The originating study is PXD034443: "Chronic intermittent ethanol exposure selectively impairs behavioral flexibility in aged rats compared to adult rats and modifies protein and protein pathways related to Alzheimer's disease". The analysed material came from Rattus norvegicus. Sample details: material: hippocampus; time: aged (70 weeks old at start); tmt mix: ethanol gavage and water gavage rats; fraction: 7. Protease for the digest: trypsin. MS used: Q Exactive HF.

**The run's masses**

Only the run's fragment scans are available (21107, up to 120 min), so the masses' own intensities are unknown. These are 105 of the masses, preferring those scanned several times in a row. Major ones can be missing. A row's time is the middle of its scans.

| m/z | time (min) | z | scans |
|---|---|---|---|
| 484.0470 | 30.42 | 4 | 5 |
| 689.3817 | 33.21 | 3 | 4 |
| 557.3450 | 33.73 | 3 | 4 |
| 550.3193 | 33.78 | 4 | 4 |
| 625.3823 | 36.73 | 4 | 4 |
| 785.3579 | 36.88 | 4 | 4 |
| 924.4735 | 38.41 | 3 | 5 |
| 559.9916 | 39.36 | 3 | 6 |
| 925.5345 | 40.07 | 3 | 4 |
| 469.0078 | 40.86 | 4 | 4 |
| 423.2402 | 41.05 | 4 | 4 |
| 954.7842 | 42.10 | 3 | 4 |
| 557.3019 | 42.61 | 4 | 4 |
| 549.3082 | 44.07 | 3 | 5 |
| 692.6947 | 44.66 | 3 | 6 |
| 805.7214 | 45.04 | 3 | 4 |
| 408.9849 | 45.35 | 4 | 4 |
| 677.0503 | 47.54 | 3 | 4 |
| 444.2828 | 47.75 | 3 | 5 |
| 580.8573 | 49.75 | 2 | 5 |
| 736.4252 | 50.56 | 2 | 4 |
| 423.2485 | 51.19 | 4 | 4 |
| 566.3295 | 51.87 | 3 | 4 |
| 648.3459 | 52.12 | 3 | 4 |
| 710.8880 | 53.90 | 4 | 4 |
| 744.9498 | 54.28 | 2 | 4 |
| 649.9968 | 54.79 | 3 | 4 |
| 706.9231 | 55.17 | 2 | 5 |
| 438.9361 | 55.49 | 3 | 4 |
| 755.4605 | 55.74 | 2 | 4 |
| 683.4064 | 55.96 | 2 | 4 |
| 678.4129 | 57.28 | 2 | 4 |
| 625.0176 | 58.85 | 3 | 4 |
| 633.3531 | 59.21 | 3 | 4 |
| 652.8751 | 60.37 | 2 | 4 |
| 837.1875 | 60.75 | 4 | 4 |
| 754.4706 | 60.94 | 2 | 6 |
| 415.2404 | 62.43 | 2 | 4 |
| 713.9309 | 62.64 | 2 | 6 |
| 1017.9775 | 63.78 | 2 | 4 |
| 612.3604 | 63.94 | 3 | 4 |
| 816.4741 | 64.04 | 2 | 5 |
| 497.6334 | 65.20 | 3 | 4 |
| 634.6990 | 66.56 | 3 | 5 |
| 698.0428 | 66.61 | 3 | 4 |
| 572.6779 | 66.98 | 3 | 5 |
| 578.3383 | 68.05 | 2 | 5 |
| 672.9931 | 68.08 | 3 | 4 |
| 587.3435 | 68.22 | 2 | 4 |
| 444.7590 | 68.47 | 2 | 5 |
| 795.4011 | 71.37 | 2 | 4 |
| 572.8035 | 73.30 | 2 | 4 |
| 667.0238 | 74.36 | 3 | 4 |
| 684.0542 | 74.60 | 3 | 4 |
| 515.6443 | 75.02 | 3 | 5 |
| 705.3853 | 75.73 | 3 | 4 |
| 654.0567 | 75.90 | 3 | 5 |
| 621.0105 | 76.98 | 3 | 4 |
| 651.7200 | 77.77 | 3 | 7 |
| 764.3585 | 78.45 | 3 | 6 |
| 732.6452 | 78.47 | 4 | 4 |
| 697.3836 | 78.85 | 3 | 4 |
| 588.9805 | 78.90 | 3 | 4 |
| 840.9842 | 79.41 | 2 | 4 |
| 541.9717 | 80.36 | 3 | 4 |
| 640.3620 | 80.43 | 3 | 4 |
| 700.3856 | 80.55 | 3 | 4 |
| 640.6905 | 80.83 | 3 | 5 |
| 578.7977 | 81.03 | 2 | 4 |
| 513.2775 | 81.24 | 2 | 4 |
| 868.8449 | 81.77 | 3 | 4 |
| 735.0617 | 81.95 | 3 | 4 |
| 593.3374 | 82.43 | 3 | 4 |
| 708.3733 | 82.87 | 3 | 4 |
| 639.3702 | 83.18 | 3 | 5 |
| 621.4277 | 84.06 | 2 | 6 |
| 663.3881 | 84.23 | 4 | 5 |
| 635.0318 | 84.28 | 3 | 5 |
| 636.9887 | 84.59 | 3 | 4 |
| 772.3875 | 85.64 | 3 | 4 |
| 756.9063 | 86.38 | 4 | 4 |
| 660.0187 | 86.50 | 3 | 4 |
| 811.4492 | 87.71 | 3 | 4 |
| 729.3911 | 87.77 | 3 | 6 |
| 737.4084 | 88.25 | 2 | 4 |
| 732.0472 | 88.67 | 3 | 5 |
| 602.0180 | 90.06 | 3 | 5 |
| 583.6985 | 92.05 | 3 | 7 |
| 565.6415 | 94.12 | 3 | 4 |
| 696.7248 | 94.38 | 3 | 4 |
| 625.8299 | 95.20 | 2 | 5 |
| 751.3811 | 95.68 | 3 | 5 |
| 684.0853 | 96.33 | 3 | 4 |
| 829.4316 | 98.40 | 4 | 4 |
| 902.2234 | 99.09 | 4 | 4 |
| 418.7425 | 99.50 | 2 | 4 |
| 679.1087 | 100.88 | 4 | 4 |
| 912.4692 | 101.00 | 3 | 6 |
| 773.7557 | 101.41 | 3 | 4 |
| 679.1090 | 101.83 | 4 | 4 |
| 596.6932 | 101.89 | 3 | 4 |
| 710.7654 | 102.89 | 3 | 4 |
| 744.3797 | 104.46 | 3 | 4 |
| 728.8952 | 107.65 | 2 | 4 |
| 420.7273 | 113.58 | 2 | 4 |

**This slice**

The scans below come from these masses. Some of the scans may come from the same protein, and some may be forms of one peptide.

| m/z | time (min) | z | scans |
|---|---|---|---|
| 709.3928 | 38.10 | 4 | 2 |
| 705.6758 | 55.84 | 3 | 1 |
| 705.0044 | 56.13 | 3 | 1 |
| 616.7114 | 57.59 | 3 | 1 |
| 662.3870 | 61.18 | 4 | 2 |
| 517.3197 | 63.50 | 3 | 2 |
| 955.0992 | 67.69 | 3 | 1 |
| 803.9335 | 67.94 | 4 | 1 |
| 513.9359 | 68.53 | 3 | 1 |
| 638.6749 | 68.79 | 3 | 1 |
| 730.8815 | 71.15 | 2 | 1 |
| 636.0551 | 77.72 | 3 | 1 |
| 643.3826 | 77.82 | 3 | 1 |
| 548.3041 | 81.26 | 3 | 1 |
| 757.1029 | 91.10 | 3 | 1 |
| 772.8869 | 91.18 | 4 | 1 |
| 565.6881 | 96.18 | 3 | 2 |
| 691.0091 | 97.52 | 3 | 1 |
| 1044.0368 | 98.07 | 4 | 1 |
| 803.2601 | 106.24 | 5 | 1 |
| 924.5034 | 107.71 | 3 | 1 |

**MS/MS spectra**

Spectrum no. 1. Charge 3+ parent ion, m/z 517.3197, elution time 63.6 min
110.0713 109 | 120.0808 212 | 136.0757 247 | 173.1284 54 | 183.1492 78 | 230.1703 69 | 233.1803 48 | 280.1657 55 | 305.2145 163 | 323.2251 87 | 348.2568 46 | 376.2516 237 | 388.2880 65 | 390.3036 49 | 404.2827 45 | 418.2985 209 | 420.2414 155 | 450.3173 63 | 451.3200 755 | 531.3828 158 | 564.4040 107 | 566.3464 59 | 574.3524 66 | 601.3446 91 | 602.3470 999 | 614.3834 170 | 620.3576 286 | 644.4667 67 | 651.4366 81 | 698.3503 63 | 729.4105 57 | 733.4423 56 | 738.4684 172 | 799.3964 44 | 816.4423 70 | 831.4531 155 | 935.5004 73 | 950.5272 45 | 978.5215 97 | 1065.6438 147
Annotated peaks: 451.32 y1 +K[+304.2071]; 564.40 y2 +L; 651.44 y3 +S; 738.47 y4 +S; 376.25 b1 +[+304.2071]-A; 602.35 b3 +PE; 348.26 a1; 574.35 a3; 305.21 whole tag
Sequence: [+304.2071]-APEPLSSLK[+304.2071] (prob. 99%)

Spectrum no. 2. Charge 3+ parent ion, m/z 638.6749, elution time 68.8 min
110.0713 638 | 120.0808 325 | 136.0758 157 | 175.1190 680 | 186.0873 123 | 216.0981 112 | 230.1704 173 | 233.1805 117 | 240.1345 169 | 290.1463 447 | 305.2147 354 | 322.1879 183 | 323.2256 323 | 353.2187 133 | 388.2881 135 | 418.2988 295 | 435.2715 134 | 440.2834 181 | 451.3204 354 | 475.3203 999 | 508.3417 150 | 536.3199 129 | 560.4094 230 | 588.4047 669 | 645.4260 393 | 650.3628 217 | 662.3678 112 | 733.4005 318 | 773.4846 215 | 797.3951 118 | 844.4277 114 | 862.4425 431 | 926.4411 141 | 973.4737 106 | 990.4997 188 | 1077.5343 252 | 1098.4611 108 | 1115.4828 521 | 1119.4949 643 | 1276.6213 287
Annotated peaks: 175.12 y1 +R; 322.19 y2 +F; 435.27 y3 +L; 536.32 y4 +T; 650.36 y5 +N; 797.40 y6 +M[+15.9949]; 926.44 y7 +E; 418.30 b1 +[+304.2071]-L; 475.32 b2 +G; 588.40 b3 +I; 645.43 b4 +G; 773.48 b5 +Q; 733.40 y6-CH4SO; 862.44 y7-CH4SO; 990.50 y8-CH4SO; 1077.53 y9-CH4SO; 560.41 a3; 186.09 int GQ; 216.10 int QS; 120.08 immonium F; 305.21 whole tag
Sequence: [+304.2071]-LGIGQSQEM[+15.9949]NTLFR (prob. 99%)

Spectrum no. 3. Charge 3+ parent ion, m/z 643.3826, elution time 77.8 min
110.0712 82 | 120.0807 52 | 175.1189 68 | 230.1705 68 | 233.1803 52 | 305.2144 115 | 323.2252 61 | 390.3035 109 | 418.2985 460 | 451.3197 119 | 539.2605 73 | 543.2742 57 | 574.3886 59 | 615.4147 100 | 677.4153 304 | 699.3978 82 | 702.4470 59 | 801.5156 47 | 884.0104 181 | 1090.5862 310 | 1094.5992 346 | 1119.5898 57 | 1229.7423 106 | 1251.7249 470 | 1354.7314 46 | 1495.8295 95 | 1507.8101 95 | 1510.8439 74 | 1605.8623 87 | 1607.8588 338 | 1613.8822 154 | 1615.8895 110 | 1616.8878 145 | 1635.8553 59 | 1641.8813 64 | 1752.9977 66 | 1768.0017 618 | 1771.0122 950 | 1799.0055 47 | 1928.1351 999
Annotated peaks: 451.32 y1 +K[+304.2071]; 677.42 y3 +PE; 1510.84 y11; 418.30 b1 +[+304.2071]-L; 574.39 b3 +GV; 702.45 b4 +Q; 801.52 b5 +V; 1251.72 b9; 390.30 a1; 1928.14 prec; 305.21 whole tag
Sequence: [+304.2071]-LGVQVVITDPEK[+304.2071] plus a sodium ion in place of a proton (+21.982 Da), site not determined (prob. 90%)

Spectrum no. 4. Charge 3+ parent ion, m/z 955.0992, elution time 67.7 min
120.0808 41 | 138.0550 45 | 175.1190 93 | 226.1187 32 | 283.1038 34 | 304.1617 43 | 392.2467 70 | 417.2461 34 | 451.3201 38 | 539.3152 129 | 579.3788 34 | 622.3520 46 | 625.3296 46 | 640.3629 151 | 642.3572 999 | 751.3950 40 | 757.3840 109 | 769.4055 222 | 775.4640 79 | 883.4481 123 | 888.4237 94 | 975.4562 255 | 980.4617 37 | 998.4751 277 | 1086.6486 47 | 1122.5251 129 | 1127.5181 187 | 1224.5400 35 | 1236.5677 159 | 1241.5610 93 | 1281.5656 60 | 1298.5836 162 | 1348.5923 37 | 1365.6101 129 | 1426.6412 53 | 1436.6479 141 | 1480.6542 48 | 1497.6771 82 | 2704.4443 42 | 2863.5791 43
Annotated peaks: 175.12 y1 +R; 304.16 y2 +E; 417.25 y3 +L; 642.36 y5 +PQ; 757.38 y6 +D; 888.42 y7 +M; 975.46 y8 +S; 1122.53 y9 +F; 1236.57 y10 +N; 1365.61 y11 +E; 1436.65 y12 +A; 392.25 b1 +[+304.2071]-S; 539.32 b2 +F; 640.36 b3 +T; 769.41 b4 +E; 883.45 b5 +N; 998.48 b6 +D; 1127.52 b7 +E; 1241.56 b8 +N; 1298.58 b9 +G; 1426.64 b10 +Q; 1497.68 b11 +A; 625.33 y5-NH3; 1348.59 y11-NH3; 622.35 b3-H2O; 751.40 b4-H2O; 980.46 b6-H2O; 1224.54 b8-NH3; 1281.57 b9-NH3; 1480.65 b11-NH3; 226.12 int PQ; 120.08 immonium F
Sequence: [+304.2071]-SFTENDENGQAENFSMDPQLER with an M+1 precursor (prob. 99%)

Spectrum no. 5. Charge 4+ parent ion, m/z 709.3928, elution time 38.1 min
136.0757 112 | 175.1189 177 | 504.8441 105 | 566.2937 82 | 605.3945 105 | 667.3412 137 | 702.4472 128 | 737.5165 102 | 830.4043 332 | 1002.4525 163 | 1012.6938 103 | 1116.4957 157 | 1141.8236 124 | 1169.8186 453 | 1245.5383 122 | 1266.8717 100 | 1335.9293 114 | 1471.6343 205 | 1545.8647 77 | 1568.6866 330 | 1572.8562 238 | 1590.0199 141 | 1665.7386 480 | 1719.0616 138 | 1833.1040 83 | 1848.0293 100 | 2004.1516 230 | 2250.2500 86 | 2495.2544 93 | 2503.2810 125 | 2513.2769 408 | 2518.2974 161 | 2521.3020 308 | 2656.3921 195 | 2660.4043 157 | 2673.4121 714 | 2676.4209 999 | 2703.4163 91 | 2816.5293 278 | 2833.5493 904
Annotated peaks: 175.12 y1 +R; 566.29 y4 +YVE; 667.34 y5 +T; 830.40 y6 +Y; 1002.45 y8 +GD; 1116.50 y9 +N; 1245.54 y10 +E; 1471.63 y12 +PE; 1568.69 y13 +P; 1665.74 y14 +P; 737.52 b1 +[+304.2071]-K[+304.2071]; 1169.82 b2 +K[+304.2071]; 1266.87 b3 +P; 1590.02 b6 +PPE; 1719.06 b7 +E; 1833.10 b8 +N; 1141.82 a2; 136.08 immonium Y
Sequence: [+304.2071]-K[+304.2071]K[+304.2071]PPPEENGDYTYVER (prob. 99%)

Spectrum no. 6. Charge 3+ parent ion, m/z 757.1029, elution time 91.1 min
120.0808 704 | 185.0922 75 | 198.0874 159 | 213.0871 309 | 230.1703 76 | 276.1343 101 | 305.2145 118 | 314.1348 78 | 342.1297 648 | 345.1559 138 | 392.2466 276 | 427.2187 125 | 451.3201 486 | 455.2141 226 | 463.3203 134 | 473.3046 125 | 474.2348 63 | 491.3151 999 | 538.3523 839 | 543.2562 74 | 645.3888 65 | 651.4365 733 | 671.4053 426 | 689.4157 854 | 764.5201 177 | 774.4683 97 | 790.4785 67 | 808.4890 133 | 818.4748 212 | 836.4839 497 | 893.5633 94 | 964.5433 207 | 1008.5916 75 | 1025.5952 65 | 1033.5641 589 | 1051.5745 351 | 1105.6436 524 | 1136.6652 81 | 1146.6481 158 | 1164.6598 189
Annotated peaks: 451.32 y1 +K[+304.2071]; 538.35 y2 +S; 651.44 y3 +L; 764.52 y4 +I; 893.56 y5 +E; 1008.59 y6 +D; 1105.64 y7 +P; 392.25 b1 +[+304.2071]-S; 491.32 b2 +V; 689.42 b4 +PT; 836.48 b5 +F; 964.54 b6 +Q; 1051.57 b7 +S; 1164.66 b8 +L; 473.30 b2-H2O; 671.41 b4-H2O; 818.47 b5-H2O; 1033.56 b7-H2O; 1146.65 b8-H2O; 463.32 a2; 808.49 a5; 1136.67 a8; 185.09 int PD-CO; 213.09 int PD; 276.13 int FQ; 342.13 int PDE; 455.21 int LPDE; 474.23 int PTFQ; 120.08 immonium F; 305.21 whole tag
Sequence: [+304.2071]-SVPTFQSLPDEILSK[+304.2071] (prob. 99%)

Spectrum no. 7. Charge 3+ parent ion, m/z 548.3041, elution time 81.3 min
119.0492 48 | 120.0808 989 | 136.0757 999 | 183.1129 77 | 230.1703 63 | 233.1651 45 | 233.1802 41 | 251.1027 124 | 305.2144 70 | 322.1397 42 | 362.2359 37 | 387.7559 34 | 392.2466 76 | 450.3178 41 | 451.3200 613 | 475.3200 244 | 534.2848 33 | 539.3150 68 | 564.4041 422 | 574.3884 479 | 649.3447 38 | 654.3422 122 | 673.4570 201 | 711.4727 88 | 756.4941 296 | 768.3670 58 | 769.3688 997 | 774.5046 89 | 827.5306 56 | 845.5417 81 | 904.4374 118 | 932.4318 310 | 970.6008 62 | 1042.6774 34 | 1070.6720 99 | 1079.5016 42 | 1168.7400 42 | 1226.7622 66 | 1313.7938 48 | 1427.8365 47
Annotated peaks: 451.32 y1 +K[+304.2071]; 564.40 y2 +L; 711.47 y3 +F; 392.25 b1 +[+304.2071]-S; 539.32 b2 +F; 654.34 b3 +D; 769.37 b4 +D; 932.43 b5 +Y; 1079.50 b6 +F; 904.44 a5; 120.08 immonium F; 136.08 immonium Y; 305.21 whole tag
Sequence: [+304.2071]-SFDDYFLK[+304.2071] (prob. 99%)

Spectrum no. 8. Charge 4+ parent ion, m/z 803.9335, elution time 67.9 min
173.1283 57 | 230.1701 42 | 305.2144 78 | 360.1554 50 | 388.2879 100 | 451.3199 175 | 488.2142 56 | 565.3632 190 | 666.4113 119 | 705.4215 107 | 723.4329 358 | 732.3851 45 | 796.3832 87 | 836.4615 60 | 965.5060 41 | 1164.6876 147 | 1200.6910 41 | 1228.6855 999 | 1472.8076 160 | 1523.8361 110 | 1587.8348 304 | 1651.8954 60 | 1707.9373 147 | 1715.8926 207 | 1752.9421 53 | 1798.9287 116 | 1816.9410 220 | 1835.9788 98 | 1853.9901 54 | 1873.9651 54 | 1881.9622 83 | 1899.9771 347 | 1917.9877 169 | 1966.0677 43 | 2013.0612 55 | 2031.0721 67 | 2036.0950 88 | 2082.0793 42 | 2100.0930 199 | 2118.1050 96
Annotated peaks: 451.32 y1 +K[+304.2071]; 565.36 y2 +N; 666.41 y3 +T; 723.43 y4 +G; 796.38 b4; 1228.69 b5 +K[+304.2071]; 1472.81 b7 +PF; 1587.83 b8 +D; 1715.89 b9 +Q; 1816.94 b10 +T; 1917.99 b11 +T; 2031.07 b12 +I; 2118.11 b13 +S; 705.42 y4-H2O; 836.46 y5-H2O; 965.51 y6-NH3; 732.39 b4-CH4SO; 1164.69 b5-CH4SO; 1523.84 b8-CH4SO; 1651.90 b9-CH4SO; 1752.94 b10-CH4SO; 1798.93 b10-H2O; 1853.99 b11-CH4SO; 1899.98 b11-H2O; 2013.06 b12-H2O; 2100.09 b13-H2O; 1200.69 a5; 360.16 int PFD; 488.21 int PFDQ; 305.21 whole tag
Sequence: [+304.2071]-M[+15.9949]QTDK[+304.2071]PFDQTTISLQMGTNK[+304.2071] (prob. 99%)

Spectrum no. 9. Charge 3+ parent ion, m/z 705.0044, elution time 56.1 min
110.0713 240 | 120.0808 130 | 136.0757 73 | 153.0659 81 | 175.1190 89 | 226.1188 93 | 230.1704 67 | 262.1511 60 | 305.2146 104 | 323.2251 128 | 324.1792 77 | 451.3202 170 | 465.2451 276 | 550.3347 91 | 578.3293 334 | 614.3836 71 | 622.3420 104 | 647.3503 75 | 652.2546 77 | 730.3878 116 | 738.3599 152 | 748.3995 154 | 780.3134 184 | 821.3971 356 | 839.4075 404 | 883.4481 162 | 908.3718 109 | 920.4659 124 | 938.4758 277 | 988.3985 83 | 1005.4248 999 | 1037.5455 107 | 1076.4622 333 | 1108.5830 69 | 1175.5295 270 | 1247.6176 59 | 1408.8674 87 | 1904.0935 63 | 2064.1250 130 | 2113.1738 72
Annotated peaks: 175.12 y1 +R; 262.15 y2 +S; 652.25 y5 +T[-18.0106]M[+15.9949]C[+57.0215]; 780.31 y6 +Q; 908.37 y7 +Q; 1005.42 y8 +P; 1076.46 y9 +A; 1175.53 y10 +V; 465.25 b1 +[+304.2071]-C[+57.0215]; 578.33 b2 +I; 738.36 b3 +C[+57.0215]; 839.41 b4 +T; 938.48 b5 +V; 1037.55 b6 +V; 1108.58 b7 +A; 988.40 y8-NH3; 821.40 b4-H2O; 920.47 b5-H2O; 550.33 a2; 226.12 int PQ; 305.21 whole tag
Sequence: [+304.2071]-C[+57.0215]IC[+57.0215]TVVAPQQT[-18.0106]M[+15.9949]C[+57.0215]SR (prob. 85%)

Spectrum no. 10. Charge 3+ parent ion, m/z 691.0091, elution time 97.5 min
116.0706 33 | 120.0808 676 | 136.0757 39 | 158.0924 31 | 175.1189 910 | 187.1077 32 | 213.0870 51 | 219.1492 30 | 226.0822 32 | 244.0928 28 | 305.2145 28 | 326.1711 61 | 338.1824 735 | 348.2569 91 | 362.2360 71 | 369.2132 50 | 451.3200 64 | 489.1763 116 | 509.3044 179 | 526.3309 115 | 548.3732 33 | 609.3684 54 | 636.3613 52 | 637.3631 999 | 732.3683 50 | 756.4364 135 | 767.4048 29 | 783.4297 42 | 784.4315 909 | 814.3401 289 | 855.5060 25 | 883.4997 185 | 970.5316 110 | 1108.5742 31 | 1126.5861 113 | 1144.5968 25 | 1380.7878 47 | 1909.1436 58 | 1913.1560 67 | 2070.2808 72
Annotated peaks: 175.12 y1 +R; 338.18 y2 +Y; 489.18 y3 +C[+47.9847]; 814.34 y6 +PDI; 362.24 b1 +[+304.2071]-G; 509.30 b2 +F; 637.36 b3 +Q; 784.43 b4 +F; 883.50 b5 +V; 970.53 b6 +S; 1144.60 b8 +SS; 158.09 y1-NH3; 767.40 b4-NH3; 1126.59 b8-H2O; 609.37 a3; 756.44 a4; 855.51 a5; 187.11 int VS; 213.09 int PD; 326.17 int LPD; 120.08 immonium F; 136.08 immonium Y; 305.21 whole tag
Sequence: [+304.2071]-GFQFVSSSLPDIC[+47.9847]YR (prob. 90%)

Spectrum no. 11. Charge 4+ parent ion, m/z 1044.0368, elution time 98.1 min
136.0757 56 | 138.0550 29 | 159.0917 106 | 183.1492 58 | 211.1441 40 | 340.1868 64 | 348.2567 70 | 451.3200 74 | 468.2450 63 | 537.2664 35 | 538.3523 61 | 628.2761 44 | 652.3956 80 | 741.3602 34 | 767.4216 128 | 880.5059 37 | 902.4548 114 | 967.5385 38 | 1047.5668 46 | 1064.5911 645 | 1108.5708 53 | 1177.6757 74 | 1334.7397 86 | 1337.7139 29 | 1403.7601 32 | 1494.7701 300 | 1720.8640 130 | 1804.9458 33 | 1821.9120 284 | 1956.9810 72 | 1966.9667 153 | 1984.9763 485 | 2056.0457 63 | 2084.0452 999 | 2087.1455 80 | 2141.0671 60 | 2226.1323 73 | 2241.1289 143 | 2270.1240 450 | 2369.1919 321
Annotated peaks: 451.32 y1 +K[+304.2071]; 538.35 y2 +S; 652.40 y3 +N; 767.42 y4 +D; 880.51 y5 +L; 967.54 y6 +S; 1064.59 y7 +P; 1177.68 y8 +L; 1337.71 y9 +C[+57.0215]; 1804.95 y13; 1108.57 b7; 1334.74 b9 +LL; 1494.77 b10 +C[+57.0215]; 1720.86 b12 +PE; 1821.91 b13 +T; 1984.98 b14 +Y; 2084.05 b15 +V; 2270.12 b16 +W; 2369.19 b17 +V; 1047.57 y7-NH3; 902.45 b13-H2O 2+; 1966.97 b14-H2O; 1956.98 a14; 2056.05 a15; 183.15 int PI-CO; 211.14 int PI; 340.19 int PIE; 468.25 int PIEQ; 628.28 int PIEQC[+57.0215]; 741.36 int PIEQC[+57.0215]L; 136.08 immonium Y; 159.09 immonium W
Sequence: [+304.2071]-GQYRPSDLLC[+57.0215]PETYVWVPIEQC[+57.0215]LPSLDNSK[+304.2071] (prob. 99%)

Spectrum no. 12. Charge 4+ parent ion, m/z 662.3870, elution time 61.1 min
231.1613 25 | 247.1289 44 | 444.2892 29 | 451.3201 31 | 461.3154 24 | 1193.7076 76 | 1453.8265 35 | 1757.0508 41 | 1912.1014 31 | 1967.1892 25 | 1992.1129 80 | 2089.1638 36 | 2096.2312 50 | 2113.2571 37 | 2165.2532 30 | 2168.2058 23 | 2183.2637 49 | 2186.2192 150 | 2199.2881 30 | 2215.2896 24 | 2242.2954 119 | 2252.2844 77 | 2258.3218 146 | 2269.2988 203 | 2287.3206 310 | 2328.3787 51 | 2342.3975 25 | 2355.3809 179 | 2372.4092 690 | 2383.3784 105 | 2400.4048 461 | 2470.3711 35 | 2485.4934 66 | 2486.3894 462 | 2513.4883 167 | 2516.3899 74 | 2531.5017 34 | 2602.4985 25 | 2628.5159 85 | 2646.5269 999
Annotated peaks: 247.13 y2 +LD; 1453.83 y13; 1992.11 y18; 2089.16 y19 +P; 2186.22 y20 +P; 461.32 b1 +[+304.2071]-R; 231.16 b1 2+; 1193.71 b8; 2113.26 b16; 2287.32 b18 +SS; 2400.40 b19 +L; 2513.49 b20 +L; 2168.21 y20-H2O; 1757.05 b13-NH3; 1967.19 b15-NH3; 2096.23 b16-NH3; 2183.26 b17-NH3; 2269.30 b18-H2O; 2383.38 b19-NH3; 2372.41 a19; 2485.49 a20; 2646.53 prec
Sequence: [+304.2071]-RPPPSPTRPTIIRPLESSLLD (prob. 90%)

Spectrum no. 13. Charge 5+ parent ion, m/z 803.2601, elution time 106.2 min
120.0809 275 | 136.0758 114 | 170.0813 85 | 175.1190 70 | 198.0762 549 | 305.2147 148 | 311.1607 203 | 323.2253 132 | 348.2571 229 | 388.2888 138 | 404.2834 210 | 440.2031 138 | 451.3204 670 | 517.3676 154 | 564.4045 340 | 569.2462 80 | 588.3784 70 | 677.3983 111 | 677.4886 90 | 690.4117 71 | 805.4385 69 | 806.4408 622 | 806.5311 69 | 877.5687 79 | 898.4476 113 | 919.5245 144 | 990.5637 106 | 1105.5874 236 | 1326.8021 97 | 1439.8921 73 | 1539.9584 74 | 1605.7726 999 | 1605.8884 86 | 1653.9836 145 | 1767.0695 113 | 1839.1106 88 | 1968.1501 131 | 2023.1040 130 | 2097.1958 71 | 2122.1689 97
Annotated peaks: 451.32 y1 +K[+304.2071]; 564.40 y2 +L; 677.49 y3 +L; 806.53 y4 +E; 877.57 y5 +A; 404.28 b1 +[+304.2071]-V; 517.37 b2 +L; 677.40 b3 +C[+57.0215]; 806.44 b4 +E; 919.52 b5 +L; 990.56 b6 +A; 1105.59 b7 +D; 2023.10 b12; 2122.17 b13 +V; 805.44 int QDK[+304.2071]E; 305.21 whole tag
Sequence: [+304.2071]-VLC[+57.0215]ELADLQDK[+304.2071]EVGDGTTSVVIIAAELLK[+304.2071] (prob. 99%)

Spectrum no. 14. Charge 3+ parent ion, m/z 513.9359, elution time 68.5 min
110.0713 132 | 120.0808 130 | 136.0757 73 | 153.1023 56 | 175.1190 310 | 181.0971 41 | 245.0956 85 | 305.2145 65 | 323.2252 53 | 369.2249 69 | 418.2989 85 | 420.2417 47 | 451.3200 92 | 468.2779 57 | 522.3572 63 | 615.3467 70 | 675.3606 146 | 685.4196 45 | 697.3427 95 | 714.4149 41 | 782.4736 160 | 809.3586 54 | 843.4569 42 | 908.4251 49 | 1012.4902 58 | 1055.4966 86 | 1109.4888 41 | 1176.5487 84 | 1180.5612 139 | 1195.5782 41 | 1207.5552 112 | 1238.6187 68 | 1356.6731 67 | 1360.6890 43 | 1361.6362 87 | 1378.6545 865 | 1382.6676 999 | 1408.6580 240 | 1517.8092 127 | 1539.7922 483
Annotated peaks: 175.12 y1 +R; 675.36 y7; 468.28 b1 +[+304.2071]-Y; 615.35 b2 +F; 714.41 b3 +V; 1195.58 b8; 809.36 y8-NH3; 908.43 y9-NH3; 1055.50 y10-NH3; 1539.79 prec; 120.08 immonium F; 136.08 immonium Y; 305.21 whole tag
Sequence: [+304.2071]-YFVEAGAMAVR + a sodium ion in place of a proton (+21.982 Da) (site open) (prob. 90%)

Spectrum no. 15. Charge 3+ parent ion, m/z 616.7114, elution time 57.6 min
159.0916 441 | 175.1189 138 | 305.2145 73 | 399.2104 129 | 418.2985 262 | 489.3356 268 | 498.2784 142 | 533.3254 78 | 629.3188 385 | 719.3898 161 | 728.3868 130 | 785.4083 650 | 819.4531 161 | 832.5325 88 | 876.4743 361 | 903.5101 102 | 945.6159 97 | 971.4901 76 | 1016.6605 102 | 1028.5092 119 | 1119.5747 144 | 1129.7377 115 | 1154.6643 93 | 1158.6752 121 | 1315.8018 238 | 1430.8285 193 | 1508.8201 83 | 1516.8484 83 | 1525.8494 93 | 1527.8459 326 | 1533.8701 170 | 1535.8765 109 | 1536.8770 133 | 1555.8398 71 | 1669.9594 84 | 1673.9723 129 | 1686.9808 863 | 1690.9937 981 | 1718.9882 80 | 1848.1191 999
Annotated peaks: 175.12 y1 +R; 832.53 y4 +QK[+304.2071]P; 945.62 y5 +I; 1016.66 y6 +A; 1129.74 y7 +L; 1315.80 y9 +GE; 1430.83 y10 +D; 418.30 b1 +[+304.2071]-L; 533.33 b2 +D; 719.39 b4 +GE; 903.51 b6 +LA; 1848.12 prec; 305.21 whole tag
Sequence: [+304.2071]-LDGELAIQK[+304.2071]PR (prob. 99%)

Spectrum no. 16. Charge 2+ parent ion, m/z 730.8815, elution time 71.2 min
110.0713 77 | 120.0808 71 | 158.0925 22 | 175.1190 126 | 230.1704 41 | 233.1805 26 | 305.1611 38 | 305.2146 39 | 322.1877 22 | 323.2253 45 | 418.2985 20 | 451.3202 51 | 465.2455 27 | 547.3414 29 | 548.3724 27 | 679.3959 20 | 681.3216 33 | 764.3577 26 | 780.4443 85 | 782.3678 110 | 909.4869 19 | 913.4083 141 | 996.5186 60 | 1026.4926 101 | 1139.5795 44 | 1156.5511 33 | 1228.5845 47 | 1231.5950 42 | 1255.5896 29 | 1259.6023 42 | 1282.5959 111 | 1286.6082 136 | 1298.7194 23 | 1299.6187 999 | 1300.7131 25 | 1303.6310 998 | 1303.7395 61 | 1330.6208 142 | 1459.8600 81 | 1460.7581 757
Annotated peaks: 175.12 y1 +R; 322.19 y2 +F; 679.40 y5 +MLL; 780.44 y6 +T; 909.49 y7 +E; 996.52 y8 +S; 465.25 b1 +[+304.2071]-C[+57.0215]; 681.32 b3 +SE; 782.37 b4 +T; 913.41 b5 +M; 1026.49 b6 +L; 1139.58 b7 +L; 158.09 y1-NH3; 305.16 y2-NH3; 764.36 b4-H2O; 1460.76 prec; 120.08 immonium F; 305.21 whole tag
Sequence: [+304.2071]-C[+57.0215]SETMLLFR (prob. 99%)

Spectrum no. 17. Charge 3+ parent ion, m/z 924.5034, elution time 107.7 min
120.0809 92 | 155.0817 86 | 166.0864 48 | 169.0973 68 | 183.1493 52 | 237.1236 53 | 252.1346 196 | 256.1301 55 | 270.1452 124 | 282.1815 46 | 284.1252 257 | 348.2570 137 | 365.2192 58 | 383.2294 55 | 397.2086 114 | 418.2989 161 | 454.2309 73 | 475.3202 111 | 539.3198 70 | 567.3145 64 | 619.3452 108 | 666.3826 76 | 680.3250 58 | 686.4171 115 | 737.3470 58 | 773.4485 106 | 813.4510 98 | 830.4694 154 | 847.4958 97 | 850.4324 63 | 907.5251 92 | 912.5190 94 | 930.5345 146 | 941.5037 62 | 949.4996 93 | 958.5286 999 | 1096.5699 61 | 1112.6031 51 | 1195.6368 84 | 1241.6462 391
Annotated peaks: 166.09 y1 +F; 237.12 y2 +A; 619.35 y6; 418.30 b1 +[+304.2071]-L; 475.32 b2 +G; 686.42 b4 +PN; 773.45 b5 +S; 830.47 b6 +G; 958.53 b7 +Q; 1112.60 b9 +PG; 1241.65 b10 +E; 813.45 b6-NH3; 941.50 b7-NH3; 930.53 a7; 155.08 int GP; 169.10 int PA; 252.13 int PAT-H2O; 270.15 int PAT; 282.18 int PLA; 284.13 int PGE; 383.23 int PATL; 397.21 int GEPL; 454.23 int PLADG; 567.31 int PLADGL; 120.08 immonium F
Sequence: [+304.2071]-LGPNSGQPGEPLADGLVFVPATLAF (prob. 90%)

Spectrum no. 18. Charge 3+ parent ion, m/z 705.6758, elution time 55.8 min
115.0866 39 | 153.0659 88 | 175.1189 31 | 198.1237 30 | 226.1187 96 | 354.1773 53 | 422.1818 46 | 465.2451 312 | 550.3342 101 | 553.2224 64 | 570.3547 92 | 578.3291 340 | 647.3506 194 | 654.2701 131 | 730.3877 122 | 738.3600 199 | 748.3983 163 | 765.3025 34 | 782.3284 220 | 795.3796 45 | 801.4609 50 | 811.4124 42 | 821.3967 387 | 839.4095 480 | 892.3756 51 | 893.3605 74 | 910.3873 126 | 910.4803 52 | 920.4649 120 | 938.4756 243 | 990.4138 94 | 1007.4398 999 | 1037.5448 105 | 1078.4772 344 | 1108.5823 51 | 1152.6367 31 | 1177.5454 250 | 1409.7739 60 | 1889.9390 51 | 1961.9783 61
Relative to scan 9, the neutral mass is about 2.01 Da heavier. Recurring here: that scan's b1, b2, b3, b4, b5, b6, b7 and y1. Shifted by that mass: that scan's y5 to 654.27, y6 to 782.33, y7 to 910.39, y8 to 1007.44, y9 to 1078.48.
Annotated peaks: 175.12 y1 +R; 422.18 y3 +C[+57.0215]S; 553.22 y4 +M; 654.27 y5 +T; 782.33 y6 +Q; 910.39 y7 +Q; 1007.44 y8 +P; 1078.48 y9 +A; 1177.55 y10 +V; 465.25 b1 +[+304.2071]-C[+57.0215]; 578.33 b2 +I; 738.36 b3 +C[+57.0215]; 839.41 b4 +T; 938.48 b5 +V; 1037.54 b6 +V; 1108.58 b7 +A; 765.30 y6-NH3; 892.38 y7-H2O; 893.36 y7-NH3; 990.41 y8-NH3; 821.40 b4-H2O; 920.46 b5-H2O; 550.33 a2; 811.41 a4; 910.48 a5; 198.12 int PQ-CO; 226.12 int PQ; 354.18 int PQQ
Sequence: [+304.2071]-C[+57.0215]IC[+57.0215]TVVAPQQTMC[+57.0215]SR (prob. 99%)

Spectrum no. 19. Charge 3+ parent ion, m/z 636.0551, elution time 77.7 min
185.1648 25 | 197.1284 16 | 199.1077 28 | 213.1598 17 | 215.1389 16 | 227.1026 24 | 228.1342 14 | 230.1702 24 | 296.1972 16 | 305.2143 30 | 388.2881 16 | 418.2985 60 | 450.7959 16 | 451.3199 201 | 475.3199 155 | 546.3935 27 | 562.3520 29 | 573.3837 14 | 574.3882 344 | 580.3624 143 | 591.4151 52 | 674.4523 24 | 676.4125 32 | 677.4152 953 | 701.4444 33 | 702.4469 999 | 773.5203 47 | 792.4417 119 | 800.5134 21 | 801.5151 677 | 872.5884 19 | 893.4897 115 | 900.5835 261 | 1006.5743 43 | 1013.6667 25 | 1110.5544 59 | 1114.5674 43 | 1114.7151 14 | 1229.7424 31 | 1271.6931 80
Against scan 3, this peptide measures about 21.98 Da lighter. Recurring here: scan 3's b1, b3, b4, b5, y1 and y3. Moved by the same mass: that scan's b9 to 1229.74.
Annotated peaks: 451.32 y1 +K[+304.2071]; 580.36 y2 +E; 677.42 y3 +P; 792.44 y4 +D; 893.49 y5 +T; 1006.57 y6 +I; 418.30 b1 +[+304.2071]-L; 475.32 b2 +G; 574.39 b3 +V; 702.45 b4 +Q; 801.52 b5 +V; 900.58 b6 +V; 1013.67 b7 +I; 1114.72 b8 +T; 1229.74 b9 +D; 562.35 y2-H2O; 546.39 a3; 674.45 a4; 773.52 a5; 872.59 a6; 185.16 int VI-CO; 197.13 int IT-H2O; 199.11 int PE-CO; 213.16 int VI; 215.14 int IT; 227.10 int PE; 228.13 int VQ; 305.21 whole tag
Sequence: [+304.2071]-LGVQVVITDPEK[+304.2071] (prob. 99%)

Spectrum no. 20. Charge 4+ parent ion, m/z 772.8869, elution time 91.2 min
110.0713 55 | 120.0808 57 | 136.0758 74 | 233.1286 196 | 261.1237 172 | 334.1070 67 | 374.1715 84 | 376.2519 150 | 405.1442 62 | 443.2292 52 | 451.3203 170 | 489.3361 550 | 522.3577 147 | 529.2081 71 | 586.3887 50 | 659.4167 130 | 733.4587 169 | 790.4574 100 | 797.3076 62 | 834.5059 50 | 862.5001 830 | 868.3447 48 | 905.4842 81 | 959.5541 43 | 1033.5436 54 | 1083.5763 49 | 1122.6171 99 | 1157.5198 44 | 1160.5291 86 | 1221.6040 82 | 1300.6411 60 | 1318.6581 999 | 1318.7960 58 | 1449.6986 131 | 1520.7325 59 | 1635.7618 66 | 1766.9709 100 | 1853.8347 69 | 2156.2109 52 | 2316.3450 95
Annotated peaks: 451.32 y1 +K[+304.2071]; 522.36 y2 +A; 659.42 y3 +H; 790.46 y4 +M; 905.48 y5 +D; 1033.54 y6 +Q; 1221.60 y8 +GM; 1318.66 y9 +P; 1449.70 y10 +M; 1520.73 y11 +A; 1635.76 y12 +D; 1853.83 y14 +SM; 376.25 b1 +[+304.2071]-A; 489.34 b2 +I; 586.39 b3 +P; 733.46 b4 +F; 862.50 b5 +E; 959.55 b6 +P; 1122.62 b7 +Y; 1300.64 y9-H2O; 834.51 a5; 233.13 int PY-CO; 261.12 int PY; 334.11 int SMD; 374.17 int PFE; 405.14 int SMDA; 529.21 int PGMQD; 110.07 immonium H; 120.08 immonium F; 136.08 immonium Y
Sequence: [+304.2071]-AIPFEPYISMDAMPGMQDMHAK[+304.2071] (prob. 99%)

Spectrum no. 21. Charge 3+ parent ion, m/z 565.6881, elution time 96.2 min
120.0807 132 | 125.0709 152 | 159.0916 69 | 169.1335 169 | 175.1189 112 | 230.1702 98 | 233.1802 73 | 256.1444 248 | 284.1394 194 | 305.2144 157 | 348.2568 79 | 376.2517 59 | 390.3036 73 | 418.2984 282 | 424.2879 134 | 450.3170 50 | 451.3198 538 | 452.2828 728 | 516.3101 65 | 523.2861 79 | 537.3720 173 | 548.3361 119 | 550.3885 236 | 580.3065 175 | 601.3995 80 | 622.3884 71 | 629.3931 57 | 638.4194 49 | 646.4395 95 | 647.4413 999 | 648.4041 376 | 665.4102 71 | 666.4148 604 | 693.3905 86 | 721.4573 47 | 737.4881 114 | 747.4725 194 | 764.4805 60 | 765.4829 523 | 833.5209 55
Annotated peaks: 451.32 y1 +K[+304.2071]; 550.39 y2 +V; 647.44 y3 +P; 833.52 y4 +W; 418.30 b1 +[+304.2071]-L; 666.41 b3 +FT; 765.48 b4 +V; 648.40 b3-H2O; 747.47 b4-H2O; 390.30 a1; 537.37 a2; 638.42 a3; 737.49 a4; 256.14 int PW-CO; 284.14 int PW; 120.08 immonium F; 159.09 immonium W; 305.21 whole tag
Sequence: [+304.2071]-LFTVPWPVK[+304.2071] (prob. 99%)

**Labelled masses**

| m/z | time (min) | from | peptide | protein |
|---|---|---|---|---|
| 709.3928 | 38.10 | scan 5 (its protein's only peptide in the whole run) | [+304.2071]-K[+304.2071]K[+304.2071]PPPEENGDYTYVER | Alkbh3 (rests on one peptide) |
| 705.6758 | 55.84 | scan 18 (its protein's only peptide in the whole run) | [+304.2071]-C[+57.0215]IC[+57.0215]TVVAPQQTMC[+57.0215]SR | Olfm1 (rests on one peptide) |
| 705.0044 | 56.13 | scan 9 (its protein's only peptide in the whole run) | [+304.2071]-C[+57.0215]IC[+57.0215]TVVAPQQT[-18.0106]M[+15.9949]C[+57.0215]SR | Olfm1 (rests on one peptide) |
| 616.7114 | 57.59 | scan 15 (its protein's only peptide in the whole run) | [+304.2071]-LDGELAIQK[+304.2071]PR | Ehbp1 (rests on one peptide) |
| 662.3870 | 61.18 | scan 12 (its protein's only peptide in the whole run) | [+304.2071]-RPPPSPTRPTIIRPLESSLLD | Dnm3 (rests on one peptide) |
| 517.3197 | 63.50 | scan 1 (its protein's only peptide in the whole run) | [+304.2071]-APEPLSSLK[+304.2071] | Cnot3 (rests on one peptide) |
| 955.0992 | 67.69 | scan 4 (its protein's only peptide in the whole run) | [+304.2071]-SFTENDENGQAENFSMDPQLER with an M+1 precursor | Dnm3 (rests on one peptide) |
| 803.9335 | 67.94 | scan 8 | [+304.2071]-M[+15.9949]QTDK[+304.2071]PFDQTTISLQMGTNK[+304.2071] | Cnn3 |
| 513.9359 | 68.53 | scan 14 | [+304.2071]-YFVEAGAMAVR + a sodium ion in place of a proton (+21.982 Da) (site open) | Tcp1 |
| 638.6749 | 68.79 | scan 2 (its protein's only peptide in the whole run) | [+304.2071]-LGIGQSQEM[+15.9949]NTLFR | Larp1 (rests on one peptide) |
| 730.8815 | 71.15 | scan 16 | [+304.2071]-C[+57.0215]SETMLLFR | Ate1 |
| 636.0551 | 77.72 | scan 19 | [+304.2071]-LGVQVVITDPEK[+304.2071] | Tcp1 |
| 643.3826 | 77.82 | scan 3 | [+304.2071]-LGVQVVITDPEK[+304.2071], carrying a sodium ion in place of a proton (+21.982 Da) at an undetermined site | Tcp1 |
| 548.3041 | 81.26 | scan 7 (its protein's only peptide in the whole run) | [+304.2071]-SFDDYFLK[+304.2071] | Grm1 (rests on one peptide) |
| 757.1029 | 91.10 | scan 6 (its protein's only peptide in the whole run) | [+304.2071]-SVPTFQSLPDEILSK[+304.2071] | Prkg1 (rests on one peptide) |
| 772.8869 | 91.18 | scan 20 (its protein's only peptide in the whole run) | [+304.2071]-AIPFEPYISMDAMPGMQDMHAK[+304.2071] | Nipal3 (rests on one peptide) |
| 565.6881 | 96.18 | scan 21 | [+304.2071]-LFTVPWPVK[+304.2071] | Fto |
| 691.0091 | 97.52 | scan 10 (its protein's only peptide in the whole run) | [+304.2071]-GFQFVSSSLPDIC[+47.9847]YR | Cnbp (rests on one peptide) |
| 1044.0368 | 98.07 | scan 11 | [+304.2071]-GQYRPSDLLC[+57.0215]PETYVWVPIEQC[+57.0215]LPSLDNSK[+304.2071] | Ate1 |
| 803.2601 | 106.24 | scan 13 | [+304.2071]-VLC[+57.0215]ELADLQDK[+304.2071]EVGDGTTSVVIIAAELLK[+304.2071] | Tcp1 |
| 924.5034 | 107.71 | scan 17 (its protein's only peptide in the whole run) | [+304.2071]-LGPNSGQPGEPLADGLVFVPATLAF | Pex6 (rests on one peptide) |

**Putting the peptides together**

- Scans 3, 13, 14 and 19: 3 peptides of T-complex protein 1 subunit alpha (Tcp1, P28480). These scans cover residues 74-102, 248-259 and 299-309 of its 556 residues.
- Scans 4 and 12: 2 peptides of Dynamin-3 (Dnm3, Q08877). These scans cover residues 636-657 and 849-869 of its 869 residues.
- Scans 11 and 16: 2 peptides of Arginyl-tRNA--protein transferase 1 (Ate1, A0A8I6AL43). These scans cover residues 465-494 and 554-562 of its 563 residues.